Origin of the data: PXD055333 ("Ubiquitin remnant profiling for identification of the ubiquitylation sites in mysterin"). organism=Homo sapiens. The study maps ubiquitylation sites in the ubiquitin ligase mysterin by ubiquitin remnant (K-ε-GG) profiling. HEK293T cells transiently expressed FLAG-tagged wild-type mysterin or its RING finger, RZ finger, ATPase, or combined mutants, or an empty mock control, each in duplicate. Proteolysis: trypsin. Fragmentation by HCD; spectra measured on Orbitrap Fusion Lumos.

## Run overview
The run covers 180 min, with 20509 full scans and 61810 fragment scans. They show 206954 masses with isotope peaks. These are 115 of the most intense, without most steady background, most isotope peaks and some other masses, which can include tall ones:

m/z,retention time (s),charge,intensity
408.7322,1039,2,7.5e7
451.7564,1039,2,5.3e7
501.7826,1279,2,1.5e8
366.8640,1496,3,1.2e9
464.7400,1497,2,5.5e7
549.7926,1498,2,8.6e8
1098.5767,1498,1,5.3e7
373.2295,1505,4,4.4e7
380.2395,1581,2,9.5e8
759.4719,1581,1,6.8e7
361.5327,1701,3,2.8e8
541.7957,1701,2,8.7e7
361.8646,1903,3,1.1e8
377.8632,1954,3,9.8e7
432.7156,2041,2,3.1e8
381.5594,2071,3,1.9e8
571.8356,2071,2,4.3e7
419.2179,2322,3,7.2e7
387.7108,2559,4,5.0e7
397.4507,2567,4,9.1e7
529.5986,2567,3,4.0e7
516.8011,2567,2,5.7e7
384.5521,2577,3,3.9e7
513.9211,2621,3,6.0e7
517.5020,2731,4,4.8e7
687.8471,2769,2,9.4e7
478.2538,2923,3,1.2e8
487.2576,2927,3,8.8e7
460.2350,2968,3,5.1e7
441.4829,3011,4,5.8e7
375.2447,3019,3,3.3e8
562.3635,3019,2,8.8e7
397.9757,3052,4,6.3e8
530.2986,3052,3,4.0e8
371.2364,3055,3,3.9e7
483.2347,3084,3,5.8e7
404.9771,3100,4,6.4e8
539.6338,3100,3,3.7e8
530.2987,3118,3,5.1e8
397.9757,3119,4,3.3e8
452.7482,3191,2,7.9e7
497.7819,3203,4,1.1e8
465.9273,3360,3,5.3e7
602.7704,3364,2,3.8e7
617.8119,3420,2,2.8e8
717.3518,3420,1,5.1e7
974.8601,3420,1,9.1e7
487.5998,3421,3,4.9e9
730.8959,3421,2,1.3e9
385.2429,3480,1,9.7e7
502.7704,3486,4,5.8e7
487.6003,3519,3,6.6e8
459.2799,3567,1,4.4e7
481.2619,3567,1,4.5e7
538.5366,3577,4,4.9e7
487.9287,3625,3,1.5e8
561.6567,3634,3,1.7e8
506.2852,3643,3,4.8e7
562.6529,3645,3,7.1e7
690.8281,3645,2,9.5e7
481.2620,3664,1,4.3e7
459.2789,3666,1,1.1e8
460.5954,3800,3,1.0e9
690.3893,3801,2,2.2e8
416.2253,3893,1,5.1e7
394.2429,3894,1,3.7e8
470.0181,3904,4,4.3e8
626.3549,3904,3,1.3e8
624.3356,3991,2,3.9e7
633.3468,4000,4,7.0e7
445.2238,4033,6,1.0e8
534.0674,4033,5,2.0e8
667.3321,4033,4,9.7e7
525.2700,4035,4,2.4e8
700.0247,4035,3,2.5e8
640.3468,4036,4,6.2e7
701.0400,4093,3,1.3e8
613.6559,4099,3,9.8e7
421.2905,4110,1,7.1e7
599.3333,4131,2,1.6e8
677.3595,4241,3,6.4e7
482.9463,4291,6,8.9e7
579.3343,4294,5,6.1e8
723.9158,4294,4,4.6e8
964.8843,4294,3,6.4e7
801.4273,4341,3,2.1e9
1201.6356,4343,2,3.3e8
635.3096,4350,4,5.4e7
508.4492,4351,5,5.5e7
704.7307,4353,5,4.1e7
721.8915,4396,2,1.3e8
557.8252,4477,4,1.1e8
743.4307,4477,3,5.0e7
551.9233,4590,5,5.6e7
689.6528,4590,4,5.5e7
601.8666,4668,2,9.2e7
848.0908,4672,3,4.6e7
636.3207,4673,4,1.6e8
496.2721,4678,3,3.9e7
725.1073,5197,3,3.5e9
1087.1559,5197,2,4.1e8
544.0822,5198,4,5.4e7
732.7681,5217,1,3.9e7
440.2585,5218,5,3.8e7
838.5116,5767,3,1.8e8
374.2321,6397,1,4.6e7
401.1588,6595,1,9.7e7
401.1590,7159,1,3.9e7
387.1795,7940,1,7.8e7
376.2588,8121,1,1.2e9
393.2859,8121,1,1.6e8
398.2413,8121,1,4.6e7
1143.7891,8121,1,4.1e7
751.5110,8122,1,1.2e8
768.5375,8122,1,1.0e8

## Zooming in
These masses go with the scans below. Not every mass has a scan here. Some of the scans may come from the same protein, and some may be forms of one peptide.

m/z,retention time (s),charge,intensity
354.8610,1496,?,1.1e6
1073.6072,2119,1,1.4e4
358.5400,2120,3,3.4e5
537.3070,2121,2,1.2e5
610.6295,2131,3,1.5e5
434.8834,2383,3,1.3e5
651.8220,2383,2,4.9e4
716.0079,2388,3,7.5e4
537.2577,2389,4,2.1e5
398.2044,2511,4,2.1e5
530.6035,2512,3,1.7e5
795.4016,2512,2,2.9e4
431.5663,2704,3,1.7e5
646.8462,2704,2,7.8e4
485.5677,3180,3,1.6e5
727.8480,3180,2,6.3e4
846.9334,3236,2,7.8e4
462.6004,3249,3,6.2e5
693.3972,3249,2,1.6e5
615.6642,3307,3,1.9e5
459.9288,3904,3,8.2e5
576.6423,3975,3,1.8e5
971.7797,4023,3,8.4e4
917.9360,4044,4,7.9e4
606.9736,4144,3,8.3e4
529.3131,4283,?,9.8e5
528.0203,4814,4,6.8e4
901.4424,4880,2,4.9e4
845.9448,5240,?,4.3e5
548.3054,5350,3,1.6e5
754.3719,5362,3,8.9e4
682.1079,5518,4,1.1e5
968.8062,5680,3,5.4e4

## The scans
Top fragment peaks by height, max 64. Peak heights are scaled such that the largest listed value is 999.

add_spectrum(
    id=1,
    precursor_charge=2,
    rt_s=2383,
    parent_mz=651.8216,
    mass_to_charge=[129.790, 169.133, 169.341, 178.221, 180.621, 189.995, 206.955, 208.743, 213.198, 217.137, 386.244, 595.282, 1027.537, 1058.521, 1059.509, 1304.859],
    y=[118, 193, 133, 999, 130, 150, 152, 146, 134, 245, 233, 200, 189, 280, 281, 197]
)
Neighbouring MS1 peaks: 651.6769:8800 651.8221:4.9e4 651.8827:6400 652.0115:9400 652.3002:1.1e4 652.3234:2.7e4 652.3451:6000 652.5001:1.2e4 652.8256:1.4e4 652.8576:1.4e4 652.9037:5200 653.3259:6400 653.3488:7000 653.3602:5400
Sequences that fit: {"LMGEDEK(gg)PAAK": 0.85}
Source protein: Prefoldin subunit 2 (PFDN2, Q9UHV9)
Explained peaks:
mz,ion
217.137,a(2)
386.244,y(4)
595.282,y(10)^2
1058.521,y(9)

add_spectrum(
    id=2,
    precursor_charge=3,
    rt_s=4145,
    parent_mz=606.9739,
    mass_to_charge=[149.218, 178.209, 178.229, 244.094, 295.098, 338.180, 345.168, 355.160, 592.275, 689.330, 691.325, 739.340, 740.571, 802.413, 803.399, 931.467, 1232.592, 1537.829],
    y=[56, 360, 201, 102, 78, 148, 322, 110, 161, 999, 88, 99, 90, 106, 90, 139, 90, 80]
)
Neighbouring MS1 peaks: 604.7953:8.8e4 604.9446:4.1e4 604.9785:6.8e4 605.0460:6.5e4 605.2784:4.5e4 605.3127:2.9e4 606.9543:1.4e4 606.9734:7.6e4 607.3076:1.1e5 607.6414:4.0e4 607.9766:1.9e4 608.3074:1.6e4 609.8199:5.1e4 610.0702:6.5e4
Sequences that fit: {"QDVGK(gg)FVELPGAEMGK": 0.90}
Source protein: Bifunctional glutamate/proline--tRNA ligase (EPRS1, P07814)
Explained peaks:
mz,ion
244.094,b(2)
345.168,y(7)^2
355.160,internal-PGAE
592.275,y(6)
689.330,y(7)
802.413,y(8)
931.467,y(9)

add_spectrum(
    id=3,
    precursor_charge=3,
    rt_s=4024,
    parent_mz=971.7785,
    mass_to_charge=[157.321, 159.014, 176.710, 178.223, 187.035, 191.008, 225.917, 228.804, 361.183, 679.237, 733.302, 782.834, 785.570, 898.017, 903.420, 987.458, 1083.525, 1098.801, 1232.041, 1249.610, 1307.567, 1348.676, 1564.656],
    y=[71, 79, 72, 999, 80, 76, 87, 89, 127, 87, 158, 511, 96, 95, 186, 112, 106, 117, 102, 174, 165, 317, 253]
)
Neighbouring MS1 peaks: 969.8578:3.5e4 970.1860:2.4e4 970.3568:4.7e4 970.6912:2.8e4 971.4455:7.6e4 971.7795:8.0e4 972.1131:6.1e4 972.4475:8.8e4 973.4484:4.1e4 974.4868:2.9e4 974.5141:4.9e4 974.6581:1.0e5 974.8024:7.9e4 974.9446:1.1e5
Sequences that fit: {"K(gg)FLVTSATN(deam)GDVPC(cam)SDTTGIQEDADR via the M+1 peak": 0.60}
Source protein: Kinase D-interacting substrate of 220 kDa (KIDINS220, Q9ULH0), if the peptide is right
Explained peaks:
mz,ion
361.183,y(3)
733.302,y(6)
782.834,y(14)^2
903.420,y(8)
1249.610,b(11)
1307.567,y(12)
1348.676,b(12)
1564.656,y(14)

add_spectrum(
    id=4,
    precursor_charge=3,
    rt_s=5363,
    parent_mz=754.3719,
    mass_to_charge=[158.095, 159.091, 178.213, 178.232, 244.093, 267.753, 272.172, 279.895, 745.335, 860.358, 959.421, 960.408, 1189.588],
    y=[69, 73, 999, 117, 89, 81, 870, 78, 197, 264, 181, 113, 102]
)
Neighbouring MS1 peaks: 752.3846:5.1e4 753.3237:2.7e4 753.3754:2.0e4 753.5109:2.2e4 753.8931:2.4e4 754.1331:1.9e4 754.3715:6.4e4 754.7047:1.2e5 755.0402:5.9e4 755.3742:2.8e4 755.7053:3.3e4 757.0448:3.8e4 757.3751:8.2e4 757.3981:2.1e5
Sequences that fit: {"K(gg)LTWFVNEGLVDGWDDPR": 0.90}
Source protein: Bifunctional glutamate/proline--tRNA ligase (EPRS1, P07814)
Explained peaks:
mz,ion
158.095,y(1)-NH3
159.091,imm. W
244.093,internal-NE
272.172,y(2)
745.335,y(6)
860.358,y(7)
959.421,y(8)
1189.588,b(9)

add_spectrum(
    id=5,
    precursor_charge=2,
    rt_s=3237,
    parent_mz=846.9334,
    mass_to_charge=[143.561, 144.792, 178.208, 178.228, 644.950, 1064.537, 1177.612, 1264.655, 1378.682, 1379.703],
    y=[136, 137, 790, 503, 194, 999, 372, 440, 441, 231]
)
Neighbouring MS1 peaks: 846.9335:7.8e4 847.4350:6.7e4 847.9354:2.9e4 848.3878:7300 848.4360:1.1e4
Sequences that fit: {"VSQNSLGEMTK(gg)LGSK": 0.50, "VSQNSLGEMTKLGSK(gg)": 0.40}
The fragments leave the site open.
Source protein: Kinase D-interacting substrate of 220 kDa (KIDINS220, Q9ULH0)
Explained peaks (best match):
mz,ion
1064.537,y(9)
1177.612,y(10)
1264.655,y(11)
1378.682,y(12)

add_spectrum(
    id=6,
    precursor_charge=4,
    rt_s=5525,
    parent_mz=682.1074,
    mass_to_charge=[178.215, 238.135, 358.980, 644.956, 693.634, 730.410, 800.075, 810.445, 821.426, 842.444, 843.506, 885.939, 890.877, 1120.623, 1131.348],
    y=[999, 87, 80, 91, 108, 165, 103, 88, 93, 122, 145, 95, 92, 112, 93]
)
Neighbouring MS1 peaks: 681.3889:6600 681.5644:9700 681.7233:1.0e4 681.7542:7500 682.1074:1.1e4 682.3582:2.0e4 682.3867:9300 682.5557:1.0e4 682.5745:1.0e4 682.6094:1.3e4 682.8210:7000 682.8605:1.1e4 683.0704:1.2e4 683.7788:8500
Sequences that fit: {"GLASK(gg)AAELEMELNEHSLVIDTLK": 0.60}
Source protein: Prefoldin subunit 2 (PFDN2, Q9UHV9), if the peptide is right
Explained peaks:
mz,ion
821.426,y(14)^2
842.444,b(8)
885.939,y(15)^2

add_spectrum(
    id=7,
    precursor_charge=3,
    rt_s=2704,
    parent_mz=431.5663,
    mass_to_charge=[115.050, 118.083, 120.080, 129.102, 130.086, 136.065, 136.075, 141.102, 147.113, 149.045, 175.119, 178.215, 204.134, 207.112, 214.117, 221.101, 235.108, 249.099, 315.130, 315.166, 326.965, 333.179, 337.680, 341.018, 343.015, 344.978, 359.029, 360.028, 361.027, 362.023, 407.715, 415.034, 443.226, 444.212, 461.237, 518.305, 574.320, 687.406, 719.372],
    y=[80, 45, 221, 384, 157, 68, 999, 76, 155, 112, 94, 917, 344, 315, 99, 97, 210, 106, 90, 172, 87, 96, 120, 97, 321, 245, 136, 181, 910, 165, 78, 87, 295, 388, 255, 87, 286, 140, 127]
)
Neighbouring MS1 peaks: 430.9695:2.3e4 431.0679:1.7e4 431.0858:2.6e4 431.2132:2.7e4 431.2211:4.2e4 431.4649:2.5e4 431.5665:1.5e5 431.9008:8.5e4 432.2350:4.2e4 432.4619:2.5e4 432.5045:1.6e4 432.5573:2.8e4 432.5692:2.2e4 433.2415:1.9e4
Sequences that fit: {"YAEK(gg)LIQEGK": 0.99}
Source protein: Bifunctional glutamate/proline--tRNA ligase (EPRS1, P07814)
Explained peaks:
mz,ion
129.102,y(1)-H2O
130.086,y(1)-NH3
136.075,imm. Y
147.113,y(1)
204.134,y(2)
207.112,a(2)
235.108,b(2)
315.130,internal-QEG
315.166,y(3)-H2O
333.179,y(3)
443.226,y(4)-H2O
444.212,y(4)-NH3
461.237,y(4)
574.320,y(5)
687.406,y(6)
719.372,b(5)

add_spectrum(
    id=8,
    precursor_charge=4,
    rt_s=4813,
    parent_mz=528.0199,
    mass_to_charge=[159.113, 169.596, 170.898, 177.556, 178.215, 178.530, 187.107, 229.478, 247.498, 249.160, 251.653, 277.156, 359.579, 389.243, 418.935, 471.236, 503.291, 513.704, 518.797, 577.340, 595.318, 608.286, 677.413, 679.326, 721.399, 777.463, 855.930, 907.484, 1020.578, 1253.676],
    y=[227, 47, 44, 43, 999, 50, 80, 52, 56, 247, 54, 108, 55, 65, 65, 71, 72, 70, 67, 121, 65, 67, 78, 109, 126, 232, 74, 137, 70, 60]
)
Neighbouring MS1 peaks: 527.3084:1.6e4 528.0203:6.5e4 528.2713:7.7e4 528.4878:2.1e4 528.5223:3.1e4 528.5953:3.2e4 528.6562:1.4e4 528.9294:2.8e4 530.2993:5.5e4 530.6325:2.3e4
Sequences that fit: {"SVVNMEWDKIWAFNK(gg)K": 0.90}
Source protein: Bifunctional glutamate/proline--tRNA ligase (EPRS1, P07814)
Explained peaks:
mz,ion
159.113,a(2)
187.107,b(2)
503.291,y(3)
721.399,y(5)
907.484,y(6)
1020.578,y(7)

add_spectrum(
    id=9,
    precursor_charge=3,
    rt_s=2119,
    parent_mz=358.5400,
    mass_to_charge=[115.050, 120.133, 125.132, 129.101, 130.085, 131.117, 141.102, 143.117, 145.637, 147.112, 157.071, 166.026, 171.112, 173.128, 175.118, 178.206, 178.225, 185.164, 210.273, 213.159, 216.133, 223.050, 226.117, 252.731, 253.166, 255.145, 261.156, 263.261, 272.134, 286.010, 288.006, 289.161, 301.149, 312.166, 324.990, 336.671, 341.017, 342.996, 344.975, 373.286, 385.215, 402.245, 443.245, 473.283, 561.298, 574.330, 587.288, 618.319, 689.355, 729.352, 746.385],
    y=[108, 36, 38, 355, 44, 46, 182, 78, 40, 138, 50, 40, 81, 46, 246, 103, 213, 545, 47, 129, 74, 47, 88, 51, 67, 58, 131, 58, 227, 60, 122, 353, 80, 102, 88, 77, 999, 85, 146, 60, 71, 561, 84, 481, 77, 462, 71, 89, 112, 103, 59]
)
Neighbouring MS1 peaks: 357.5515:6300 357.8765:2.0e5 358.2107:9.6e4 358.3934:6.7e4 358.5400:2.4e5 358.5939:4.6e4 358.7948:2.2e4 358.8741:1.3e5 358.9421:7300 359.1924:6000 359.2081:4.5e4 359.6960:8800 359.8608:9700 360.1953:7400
Sequences that fit: {"LGSK(gg)TALNR": 0.99}
Source protein: Kinase D-interacting substrate of 220 kDa (KIDINS220, Q9ULH0)
Explained peaks:
mz,ion
143.117,a(2)
171.112,b(2)
175.118,y(1)
272.134,y(2)-NH3
289.161,y(2)
385.215,y(3)-NH3
402.245,y(3)
443.245,y(7)-H2O^2
473.283,y(4)
574.330,y(5)

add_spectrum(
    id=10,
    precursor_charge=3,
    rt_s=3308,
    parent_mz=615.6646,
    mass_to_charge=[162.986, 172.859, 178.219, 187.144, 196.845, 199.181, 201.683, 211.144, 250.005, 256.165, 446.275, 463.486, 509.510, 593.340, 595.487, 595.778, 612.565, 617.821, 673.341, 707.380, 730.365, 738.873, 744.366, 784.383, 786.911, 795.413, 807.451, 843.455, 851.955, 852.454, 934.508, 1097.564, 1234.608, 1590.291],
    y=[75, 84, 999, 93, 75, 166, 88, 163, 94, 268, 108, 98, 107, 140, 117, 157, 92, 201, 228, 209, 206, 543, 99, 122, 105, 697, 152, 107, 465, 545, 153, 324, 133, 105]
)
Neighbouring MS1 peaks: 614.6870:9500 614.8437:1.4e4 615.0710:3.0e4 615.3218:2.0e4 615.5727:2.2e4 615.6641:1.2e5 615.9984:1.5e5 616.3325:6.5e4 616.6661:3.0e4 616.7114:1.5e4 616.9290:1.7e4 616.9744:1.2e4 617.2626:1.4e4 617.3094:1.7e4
Sequences that fit: {"AALLNQHYQVNFK(gg)GK": 0.50, "AALLNQHYQVNFKGK(gg)": 0.45}
The fragments leave the site open.
Source protein: Bifunctional glutamate/proline--tRNA ligase (EPRS1, P07814)
Explained peaks (best match):
mz,ion
256.165,b(3)
446.275,y(3)
593.340,y(4)
617.821,y(9)^2
673.341,y(10)-NH3^2
707.380,y(5)
730.365,y(11)-NH3^2
738.873,y(11)^2
786.911,y(12)-NH3^2
795.413,y(12)^2
843.455,y(13)-NH3^2
851.955,y(13)^2
852.454,y(13)^2 iso1
934.508,y(7)
1097.564,y(8)
1234.608,y(9)

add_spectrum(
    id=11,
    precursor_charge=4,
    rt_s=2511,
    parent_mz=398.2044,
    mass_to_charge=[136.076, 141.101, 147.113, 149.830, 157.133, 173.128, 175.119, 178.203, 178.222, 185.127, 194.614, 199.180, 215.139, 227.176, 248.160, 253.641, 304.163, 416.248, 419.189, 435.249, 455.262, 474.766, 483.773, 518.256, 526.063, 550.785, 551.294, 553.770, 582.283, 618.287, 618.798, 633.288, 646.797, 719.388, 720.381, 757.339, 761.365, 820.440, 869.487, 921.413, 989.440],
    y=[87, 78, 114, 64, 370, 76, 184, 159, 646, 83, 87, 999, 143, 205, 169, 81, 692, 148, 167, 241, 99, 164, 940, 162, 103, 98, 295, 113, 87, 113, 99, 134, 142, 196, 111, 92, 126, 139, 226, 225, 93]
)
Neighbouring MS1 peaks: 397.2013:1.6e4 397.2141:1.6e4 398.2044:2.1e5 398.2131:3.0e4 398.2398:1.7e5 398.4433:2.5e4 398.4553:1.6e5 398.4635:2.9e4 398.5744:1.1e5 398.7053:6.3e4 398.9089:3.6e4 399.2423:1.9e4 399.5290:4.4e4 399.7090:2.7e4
Sequences that fit: {"ALLEK(gg)C(cam)KDVDER": 0.90, "ALLEKC(cam)K(gg)DVDER": 0.10}
The fragments leave the site open.
Source protein: Kinase D-interacting substrate of 220 kDa (KIDINS220, Q9ULH0)
Explained peaks (best match):
mz,ion
157.133,a(2)
175.119,y(1)
185.127,b(2)
304.163,y(2)
419.189,y(3)
518.256,y(4)
582.283,y(8)^2
633.288,y(5)
646.797,y(9)^2
761.365,y(6)
921.413,y(7)

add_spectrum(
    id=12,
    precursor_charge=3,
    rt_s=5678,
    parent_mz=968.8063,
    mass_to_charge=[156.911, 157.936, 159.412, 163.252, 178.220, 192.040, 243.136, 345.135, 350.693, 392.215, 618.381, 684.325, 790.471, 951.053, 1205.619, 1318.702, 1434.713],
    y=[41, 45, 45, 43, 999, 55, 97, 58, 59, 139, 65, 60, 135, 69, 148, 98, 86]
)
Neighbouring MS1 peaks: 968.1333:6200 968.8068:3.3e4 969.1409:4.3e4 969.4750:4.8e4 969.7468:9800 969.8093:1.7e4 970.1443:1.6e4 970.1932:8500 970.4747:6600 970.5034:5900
Sequences that fit: {"ELIK(gg)N(deam)GANC(cam)NLEDLDNWTALISASK": 0.65, "ELIK(gg)NGAN(deam)C(cam)NLEDLDNWTALISASK": 0.15, "ELIK(gg)NGANC(cam)N(deam)LEDLDNWTALISASK": 0.15}
Source protein: Kinase D-interacting substrate of 220 kDa (KIDINS220, Q9ULH0)
Explained peaks (best match):
mz,ion
243.136,b(2)
392.215,y(4)
618.381,y(6)
790.471,y(8)
1205.619,y(11)
1318.702,y(12)

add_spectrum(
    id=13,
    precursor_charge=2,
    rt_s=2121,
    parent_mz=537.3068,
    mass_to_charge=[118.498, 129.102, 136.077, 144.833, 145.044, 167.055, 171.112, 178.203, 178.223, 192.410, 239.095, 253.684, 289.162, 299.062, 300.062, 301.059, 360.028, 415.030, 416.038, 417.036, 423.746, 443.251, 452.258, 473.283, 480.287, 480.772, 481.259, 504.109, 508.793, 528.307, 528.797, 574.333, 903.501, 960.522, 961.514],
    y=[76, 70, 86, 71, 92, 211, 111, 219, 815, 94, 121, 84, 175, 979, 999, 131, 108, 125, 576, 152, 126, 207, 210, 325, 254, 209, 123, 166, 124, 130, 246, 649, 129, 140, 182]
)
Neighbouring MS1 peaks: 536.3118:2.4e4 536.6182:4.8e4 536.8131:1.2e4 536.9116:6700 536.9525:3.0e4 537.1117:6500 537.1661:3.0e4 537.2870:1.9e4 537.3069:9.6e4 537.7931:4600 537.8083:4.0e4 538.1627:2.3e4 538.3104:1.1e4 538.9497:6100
Same neutral mass as scan 9, at another charge and at about the same time. Recurring here: scan 9's b(2), y(2), y(4) and y(5).
Sequences that fit: {"LGSK(gg)TALNR": 0.99}
Source protein: Kinase D-interacting substrate of 220 kDa (KIDINS220, Q9ULH0)
Explained peaks:
mz,ion
171.112,b(2)
289.162,y(2)
443.251,y(7)-H2O^2
452.258,y(7)^2
473.283,y(4)
480.772,y(8)^2
528.307,precursor-H2O^2
528.797,precursor-NH3^2
574.333,y(5)
903.501,y(7)
960.522,y(8)

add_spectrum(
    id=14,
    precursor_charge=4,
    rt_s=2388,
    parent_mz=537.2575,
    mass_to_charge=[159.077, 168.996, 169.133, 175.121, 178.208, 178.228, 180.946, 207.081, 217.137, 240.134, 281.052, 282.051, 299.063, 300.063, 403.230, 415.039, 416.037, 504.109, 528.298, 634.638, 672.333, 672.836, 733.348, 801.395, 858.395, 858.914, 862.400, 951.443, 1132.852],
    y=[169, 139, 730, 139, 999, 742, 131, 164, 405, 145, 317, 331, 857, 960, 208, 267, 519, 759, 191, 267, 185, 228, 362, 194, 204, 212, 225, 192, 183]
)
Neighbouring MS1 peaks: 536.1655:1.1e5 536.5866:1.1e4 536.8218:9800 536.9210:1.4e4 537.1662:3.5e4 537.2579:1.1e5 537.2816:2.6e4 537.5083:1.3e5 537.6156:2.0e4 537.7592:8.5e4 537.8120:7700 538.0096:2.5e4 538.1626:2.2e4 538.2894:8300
Sequences that fit: {"LMGEDEKPAAK(gg)ENSEGAGAK": 0.85, "LMGEDEK(gg)PAAKENSEGAGAK": 0.05}
The fragments leave the site open.
Source protein: Prefoldin subunit 2 (PFDN2, Q9UHV9)
Explained peaks (best match):
mz,ion
217.137,a(2)
403.230,y(5)
634.638,y(18)^3
672.333,y(13)^2
672.836,y(13)^2 iso1
733.348,y(8)
862.400,y(9)
951.443,y(18)^2

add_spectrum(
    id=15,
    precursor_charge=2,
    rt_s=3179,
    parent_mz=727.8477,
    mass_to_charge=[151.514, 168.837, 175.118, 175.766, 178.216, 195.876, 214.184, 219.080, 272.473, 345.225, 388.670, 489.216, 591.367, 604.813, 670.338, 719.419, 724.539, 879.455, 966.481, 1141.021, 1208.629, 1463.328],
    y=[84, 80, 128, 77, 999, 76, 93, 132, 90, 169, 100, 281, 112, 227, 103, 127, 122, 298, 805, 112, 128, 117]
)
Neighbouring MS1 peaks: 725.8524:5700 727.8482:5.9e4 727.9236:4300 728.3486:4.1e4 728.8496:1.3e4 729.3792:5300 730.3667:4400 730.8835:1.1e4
Sequences that fit: {"DMK(gg)SC(cam)QFVAVR": 0.99}
Source protein: Bifunctional glutamate/proline--tRNA ligase (EPRS1, P07814)
Explained peaks:
mz,ion
175.118,y(1)
219.080,a(2)
345.225,y(3)
489.216,b(3)
591.367,y(5)
604.813,y(9)^2
670.338,y(10)^2
719.419,y(6)
879.455,y(7)
966.481,y(8)
1208.629,y(9)

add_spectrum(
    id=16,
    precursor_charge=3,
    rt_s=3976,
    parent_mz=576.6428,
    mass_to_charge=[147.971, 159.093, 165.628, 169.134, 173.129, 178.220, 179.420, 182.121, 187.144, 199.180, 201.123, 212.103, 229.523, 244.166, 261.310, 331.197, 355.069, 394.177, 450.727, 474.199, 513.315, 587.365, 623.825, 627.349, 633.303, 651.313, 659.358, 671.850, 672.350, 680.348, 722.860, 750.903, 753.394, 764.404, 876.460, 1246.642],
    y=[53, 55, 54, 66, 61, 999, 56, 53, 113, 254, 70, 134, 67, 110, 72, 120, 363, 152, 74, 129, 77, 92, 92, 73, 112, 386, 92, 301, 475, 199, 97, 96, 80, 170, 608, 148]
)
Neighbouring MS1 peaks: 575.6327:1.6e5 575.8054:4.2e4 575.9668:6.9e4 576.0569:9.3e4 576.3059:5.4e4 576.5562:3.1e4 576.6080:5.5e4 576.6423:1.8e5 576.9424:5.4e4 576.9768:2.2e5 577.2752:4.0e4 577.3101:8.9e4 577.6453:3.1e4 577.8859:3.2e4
Sequences that fit: {"NPEVGLK(gg)PVWYSPK": 0.90}
Source protein: Bifunctional glutamate/proline--tRNA ligase (EPRS1, P07814)
Explained peaks:
mz,ion
159.093,imm. W
212.103,b(2)
244.166,y(2)
331.197,y(3)
680.348,y(5)
876.460,y(7)

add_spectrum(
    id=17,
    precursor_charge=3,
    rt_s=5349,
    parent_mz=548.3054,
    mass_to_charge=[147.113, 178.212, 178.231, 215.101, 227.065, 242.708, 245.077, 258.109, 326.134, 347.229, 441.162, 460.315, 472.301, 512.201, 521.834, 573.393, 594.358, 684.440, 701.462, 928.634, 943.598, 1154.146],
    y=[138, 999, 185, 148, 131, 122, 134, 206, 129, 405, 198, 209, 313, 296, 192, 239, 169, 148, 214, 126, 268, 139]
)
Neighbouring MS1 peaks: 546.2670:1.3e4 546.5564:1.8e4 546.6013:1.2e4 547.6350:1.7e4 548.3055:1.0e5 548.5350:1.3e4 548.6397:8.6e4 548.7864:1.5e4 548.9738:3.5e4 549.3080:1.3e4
Sequences that fit: {"EDVDAAVK(gg)QLLSLK": 0.99}
Source protein: Bifunctional glutamate/proline--tRNA ligase (EPRS1, P07814)
Explained peaks:
mz,ion
147.113,y(1)
215.101,internal-DV
227.065,b(2)-H2O
245.077,b(2)
258.109,internal-DAA
326.134,b(3)-H2O
347.229,y(3)
441.162,b(4)-H2O
460.315,y(4)
472.301,y(7)^2
512.201,b(5)-H2O
521.834,y(8)^2
573.393,y(5)
684.440,y(6)-NH3
701.462,y(6)
943.598,y(7)

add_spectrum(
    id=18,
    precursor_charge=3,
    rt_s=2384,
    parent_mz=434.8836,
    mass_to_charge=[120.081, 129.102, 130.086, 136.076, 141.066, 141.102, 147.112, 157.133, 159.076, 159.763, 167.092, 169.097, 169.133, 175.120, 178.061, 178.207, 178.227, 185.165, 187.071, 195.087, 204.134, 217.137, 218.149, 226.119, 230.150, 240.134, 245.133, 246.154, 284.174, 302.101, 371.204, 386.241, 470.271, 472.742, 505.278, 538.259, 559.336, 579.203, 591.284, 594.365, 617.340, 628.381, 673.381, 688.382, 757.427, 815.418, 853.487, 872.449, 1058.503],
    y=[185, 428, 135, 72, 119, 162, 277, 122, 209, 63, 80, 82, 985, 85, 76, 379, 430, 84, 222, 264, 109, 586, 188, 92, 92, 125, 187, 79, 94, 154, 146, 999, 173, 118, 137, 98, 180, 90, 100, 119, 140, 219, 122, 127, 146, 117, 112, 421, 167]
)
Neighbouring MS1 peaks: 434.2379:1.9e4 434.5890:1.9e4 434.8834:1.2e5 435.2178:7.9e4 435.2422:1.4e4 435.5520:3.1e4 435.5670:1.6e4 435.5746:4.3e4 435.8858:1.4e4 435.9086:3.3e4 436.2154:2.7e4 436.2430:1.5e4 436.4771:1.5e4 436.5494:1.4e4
Sequences that fit: {"LMGEDEK(gg)PAAK": 0.99}
Source protein: Prefoldin subunit 2 (PFDN2, Q9UHV9)
Explained peaks:
mz,ion
129.102,y(1)-H2O
130.086,y(1)-NH3
147.112,y(1)
217.137,a(2)
218.149,y(2)
240.134,internal-PAA
245.133,b(2)
302.101,internal-GED
386.241,y(4)
628.381,y(5)
757.427,y(6)
872.449,y(7)
1058.503,y(9)

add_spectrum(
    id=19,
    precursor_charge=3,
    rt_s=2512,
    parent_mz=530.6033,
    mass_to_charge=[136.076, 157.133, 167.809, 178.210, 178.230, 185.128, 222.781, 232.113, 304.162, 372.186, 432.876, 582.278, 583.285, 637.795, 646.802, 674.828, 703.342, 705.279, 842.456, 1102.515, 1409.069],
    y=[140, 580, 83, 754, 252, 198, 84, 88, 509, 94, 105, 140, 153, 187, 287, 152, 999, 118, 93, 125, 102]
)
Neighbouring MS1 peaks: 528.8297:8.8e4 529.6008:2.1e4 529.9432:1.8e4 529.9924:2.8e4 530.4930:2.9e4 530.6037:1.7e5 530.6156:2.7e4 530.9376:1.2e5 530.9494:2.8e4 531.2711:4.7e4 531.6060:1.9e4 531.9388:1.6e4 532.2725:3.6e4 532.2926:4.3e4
Same neutral mass as scan 11, in a different charge state and at about the same time. Recurring here: that scan's b(2), y(2), y(8)^2 and y(9)^2.
Sequences that fit: {"ALLEK(gg)C(cam)KDVDER": 0.65, "ALLEKC(cam)K(gg)DVDER": 0.25}
The fragments leave the site open.
Source protein: Kinase D-interacting substrate of 220 kDa (KIDINS220, Q9ULH0)
Explained peaks (best match):
mz,ion
157.133,a(2)
185.128,b(2)
304.162,y(2)
372.186,y(6)-H2O^2
582.278,y(8)^2
637.795,y(9)-H2O^2
646.802,y(9)^2
703.342,y(10)^2

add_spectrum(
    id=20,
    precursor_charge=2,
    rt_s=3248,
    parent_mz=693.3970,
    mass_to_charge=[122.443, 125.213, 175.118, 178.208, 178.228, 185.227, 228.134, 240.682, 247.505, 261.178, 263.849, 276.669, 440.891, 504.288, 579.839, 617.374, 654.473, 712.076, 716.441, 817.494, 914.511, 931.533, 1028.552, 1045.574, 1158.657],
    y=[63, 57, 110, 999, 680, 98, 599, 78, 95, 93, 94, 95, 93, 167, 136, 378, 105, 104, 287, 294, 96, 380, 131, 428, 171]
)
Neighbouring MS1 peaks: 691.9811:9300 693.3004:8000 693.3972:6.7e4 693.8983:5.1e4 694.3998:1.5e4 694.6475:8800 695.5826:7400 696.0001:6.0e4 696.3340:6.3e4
Sequences that fit: {"LNLNNTVLSK(gg)R": 0.99}
Source protein: Bifunctional glutamate/proline--tRNA ligase (EPRS1, P07814)
Explained peaks:
mz,ion
175.118,y(1)
228.134,b(2)
504.288,y(3)
579.839,y(9)^2
617.374,y(4)
716.441,y(5)
817.494,y(6)
914.511,y(7)-NH3
931.533,y(7)
1028.552,y(8)-NH3
1045.574,y(8)
1158.657,y(9)

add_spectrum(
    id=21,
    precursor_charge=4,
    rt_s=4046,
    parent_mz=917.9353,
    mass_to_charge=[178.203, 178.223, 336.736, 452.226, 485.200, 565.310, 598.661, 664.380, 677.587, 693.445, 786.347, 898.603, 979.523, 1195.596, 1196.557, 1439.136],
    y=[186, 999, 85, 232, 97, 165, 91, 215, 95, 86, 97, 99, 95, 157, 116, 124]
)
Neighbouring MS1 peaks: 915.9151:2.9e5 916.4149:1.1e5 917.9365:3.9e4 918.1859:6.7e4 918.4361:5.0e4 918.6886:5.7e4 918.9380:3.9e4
Sequences that fit: {"NETSAPFK(gg)ERPTPSLNNNC(cam)TTSEDSLVLYNR": 0.60}
Source protein: Bifunctional glutamate/proline--tRNA ligase (EPRS1, P07814), if the peptide is right
Explained peaks:
mz,ion
452.226,y(3)
485.200,b(5)-H2O
565.310,y(4)
664.380,y(5)
979.523,y(8)
1195.596,y(10)

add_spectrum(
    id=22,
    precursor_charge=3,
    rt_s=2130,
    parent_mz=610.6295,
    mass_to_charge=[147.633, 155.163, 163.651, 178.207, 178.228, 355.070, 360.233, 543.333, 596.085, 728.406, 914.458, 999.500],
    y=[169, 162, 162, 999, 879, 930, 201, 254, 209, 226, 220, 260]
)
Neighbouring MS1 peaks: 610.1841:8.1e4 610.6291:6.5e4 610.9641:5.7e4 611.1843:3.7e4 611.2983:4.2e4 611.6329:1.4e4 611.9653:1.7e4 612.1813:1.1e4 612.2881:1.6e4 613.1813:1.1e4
Sequences that fit: {"NQGGGLSSSGAGEGQGPK(gg)K": 0.50, "NQGGGLSSSGAGEGQGPKK(gg)": 0.05}
The fragments leave the site open.
Source protein: Bifunctional glutamate/proline--tRNA ligase (EPRS1, P07814), if the peptide is right
Explained peaks (best match):
mz,ion
543.333,y(4)
728.406,y(6)
914.458,y(8)

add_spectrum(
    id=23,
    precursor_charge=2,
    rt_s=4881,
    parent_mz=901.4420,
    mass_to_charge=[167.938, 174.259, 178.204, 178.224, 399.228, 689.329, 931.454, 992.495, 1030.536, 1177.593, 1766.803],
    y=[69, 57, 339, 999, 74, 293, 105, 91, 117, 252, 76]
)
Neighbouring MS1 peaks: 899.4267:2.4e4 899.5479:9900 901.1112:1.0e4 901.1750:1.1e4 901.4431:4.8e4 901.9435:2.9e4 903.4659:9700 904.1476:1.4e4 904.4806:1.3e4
Sequences that fit: {"(pyro)-QDVGK(gg)FVELPGAEMGK": 0.90}
Source protein: Bifunctional glutamate/proline--tRNA ligase (EPRS1, P07814)
Explained peaks:
mz,ion
689.329,y(7)
931.454,y(9)
1030.536,y(10)
1177.593,y(11)

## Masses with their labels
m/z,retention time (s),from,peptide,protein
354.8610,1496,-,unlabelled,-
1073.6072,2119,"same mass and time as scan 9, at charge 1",LGSK(gg)TALNR,KIDINS220
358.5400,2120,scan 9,LGSK(gg)TALNR,KIDINS220
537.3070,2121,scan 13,LGSK(gg)TALNR,KIDINS220
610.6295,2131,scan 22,NQGGGLSSSGAGEGQGPK(gg)K (uncertain),"EPRS1, if the peptide is right"
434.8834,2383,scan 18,LMGEDEK(gg)PAAK,PFDN2
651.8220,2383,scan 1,LMGEDEK(gg)PAAK,PFDN2
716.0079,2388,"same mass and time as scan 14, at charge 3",LMGEDEKPAAK(gg)ENSEGAGAK (site uncertain),PFDN2
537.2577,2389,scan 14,LMGEDEKPAAK(gg)ENSEGAGAK (site uncertain),PFDN2
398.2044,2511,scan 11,ALLEK(gg)C(cam)KDVDER (site uncertain),KIDINS220
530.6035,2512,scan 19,ALLEK(gg)C(cam)KDVDER (site uncertain),KIDINS220
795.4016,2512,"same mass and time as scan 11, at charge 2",ALLEK(gg)C(cam)KDVDER (site uncertain),KIDINS220
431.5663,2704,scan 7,YAEK(gg)LIQEGK,EPRS1
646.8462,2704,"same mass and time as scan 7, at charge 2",YAEK(gg)LIQEGK,EPRS1
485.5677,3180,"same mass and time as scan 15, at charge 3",DMK(gg)SC(cam)QFVAVR,EPRS1
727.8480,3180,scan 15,DMK(gg)SC(cam)QFVAVR,EPRS1
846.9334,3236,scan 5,VSQNSLGEMTK(gg)LGSK (site uncertain),KIDINS220
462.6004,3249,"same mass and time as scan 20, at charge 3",LNLNNTVLSK(gg)R,EPRS1
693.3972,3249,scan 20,LNLNNTVLSK(gg)R,EPRS1
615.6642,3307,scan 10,AALLNQHYQVNFK(gg)GK (site uncertain),EPRS1
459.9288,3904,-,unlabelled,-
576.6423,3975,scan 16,NPEVGLK(gg)PVWYSPK,EPRS1
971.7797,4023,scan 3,K(gg)FLVTSATN(deam)GDVPC(cam)SDTTGIQEDADR via the M+1 peak (uncertain),"KIDINS220, if the peptide is right"
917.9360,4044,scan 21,NETSAPFK(gg)ERPTPSLNNNC(cam)TTSEDSLVLYNR (uncertain),"EPRS1, if the peptide is right"
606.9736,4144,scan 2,QDVGK(gg)FVELPGAEMGK,EPRS1
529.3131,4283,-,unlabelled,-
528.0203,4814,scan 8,SVVNMEWDKIWAFNK(gg)K,EPRS1
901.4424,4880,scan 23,(pyro)-QDVGK(gg)FVELPGAEMGK,EPRS1
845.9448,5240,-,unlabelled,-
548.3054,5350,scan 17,EDVDAAVK(gg)QLLSLK,EPRS1
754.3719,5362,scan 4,K(gg)LTWFVNEGLVDGWDDPR,EPRS1
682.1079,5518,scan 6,GLASK(gg)AAELEMELNEHSLVIDTLK (uncertain),"PFDN2, if the peptide is right"
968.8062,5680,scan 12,ELIK(gg)N(deam)GANC(cam)NLEDLDNWTALISASK (uncertain),KIDINS220

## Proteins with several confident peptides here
- Scans 1, 14 and 18: 2 peptides of Prefoldin subunit 2 (PFDN2, Q9UHV9). These scans cover residues 126-145 of its 154 residues. Scan 6 may belong here too.
- Scans 2, 4, 7, 8, 10, 15, 16, 17, 20 and 23: 9 peptides of Bifunctional glutamate/proline--tRNA ligase (EPRS1, P07814). These scans cover residues 182-197, 217-231, 279-288, 426-454, 483-498, 536-549, 775-788 and 1373-1383 of its 1512 residues. Scans 21 and 22 may belong here too.
- Scans 5, 9, 11, 12, 13 and 19: 4 peptides of Kinase D-interacting substrate of 220 kDa (KIDINS220, Q9ULH0). These scans cover residues 23-34, 56-80 and 881-900 of its 1771 residues. Scan 3 may belong here too.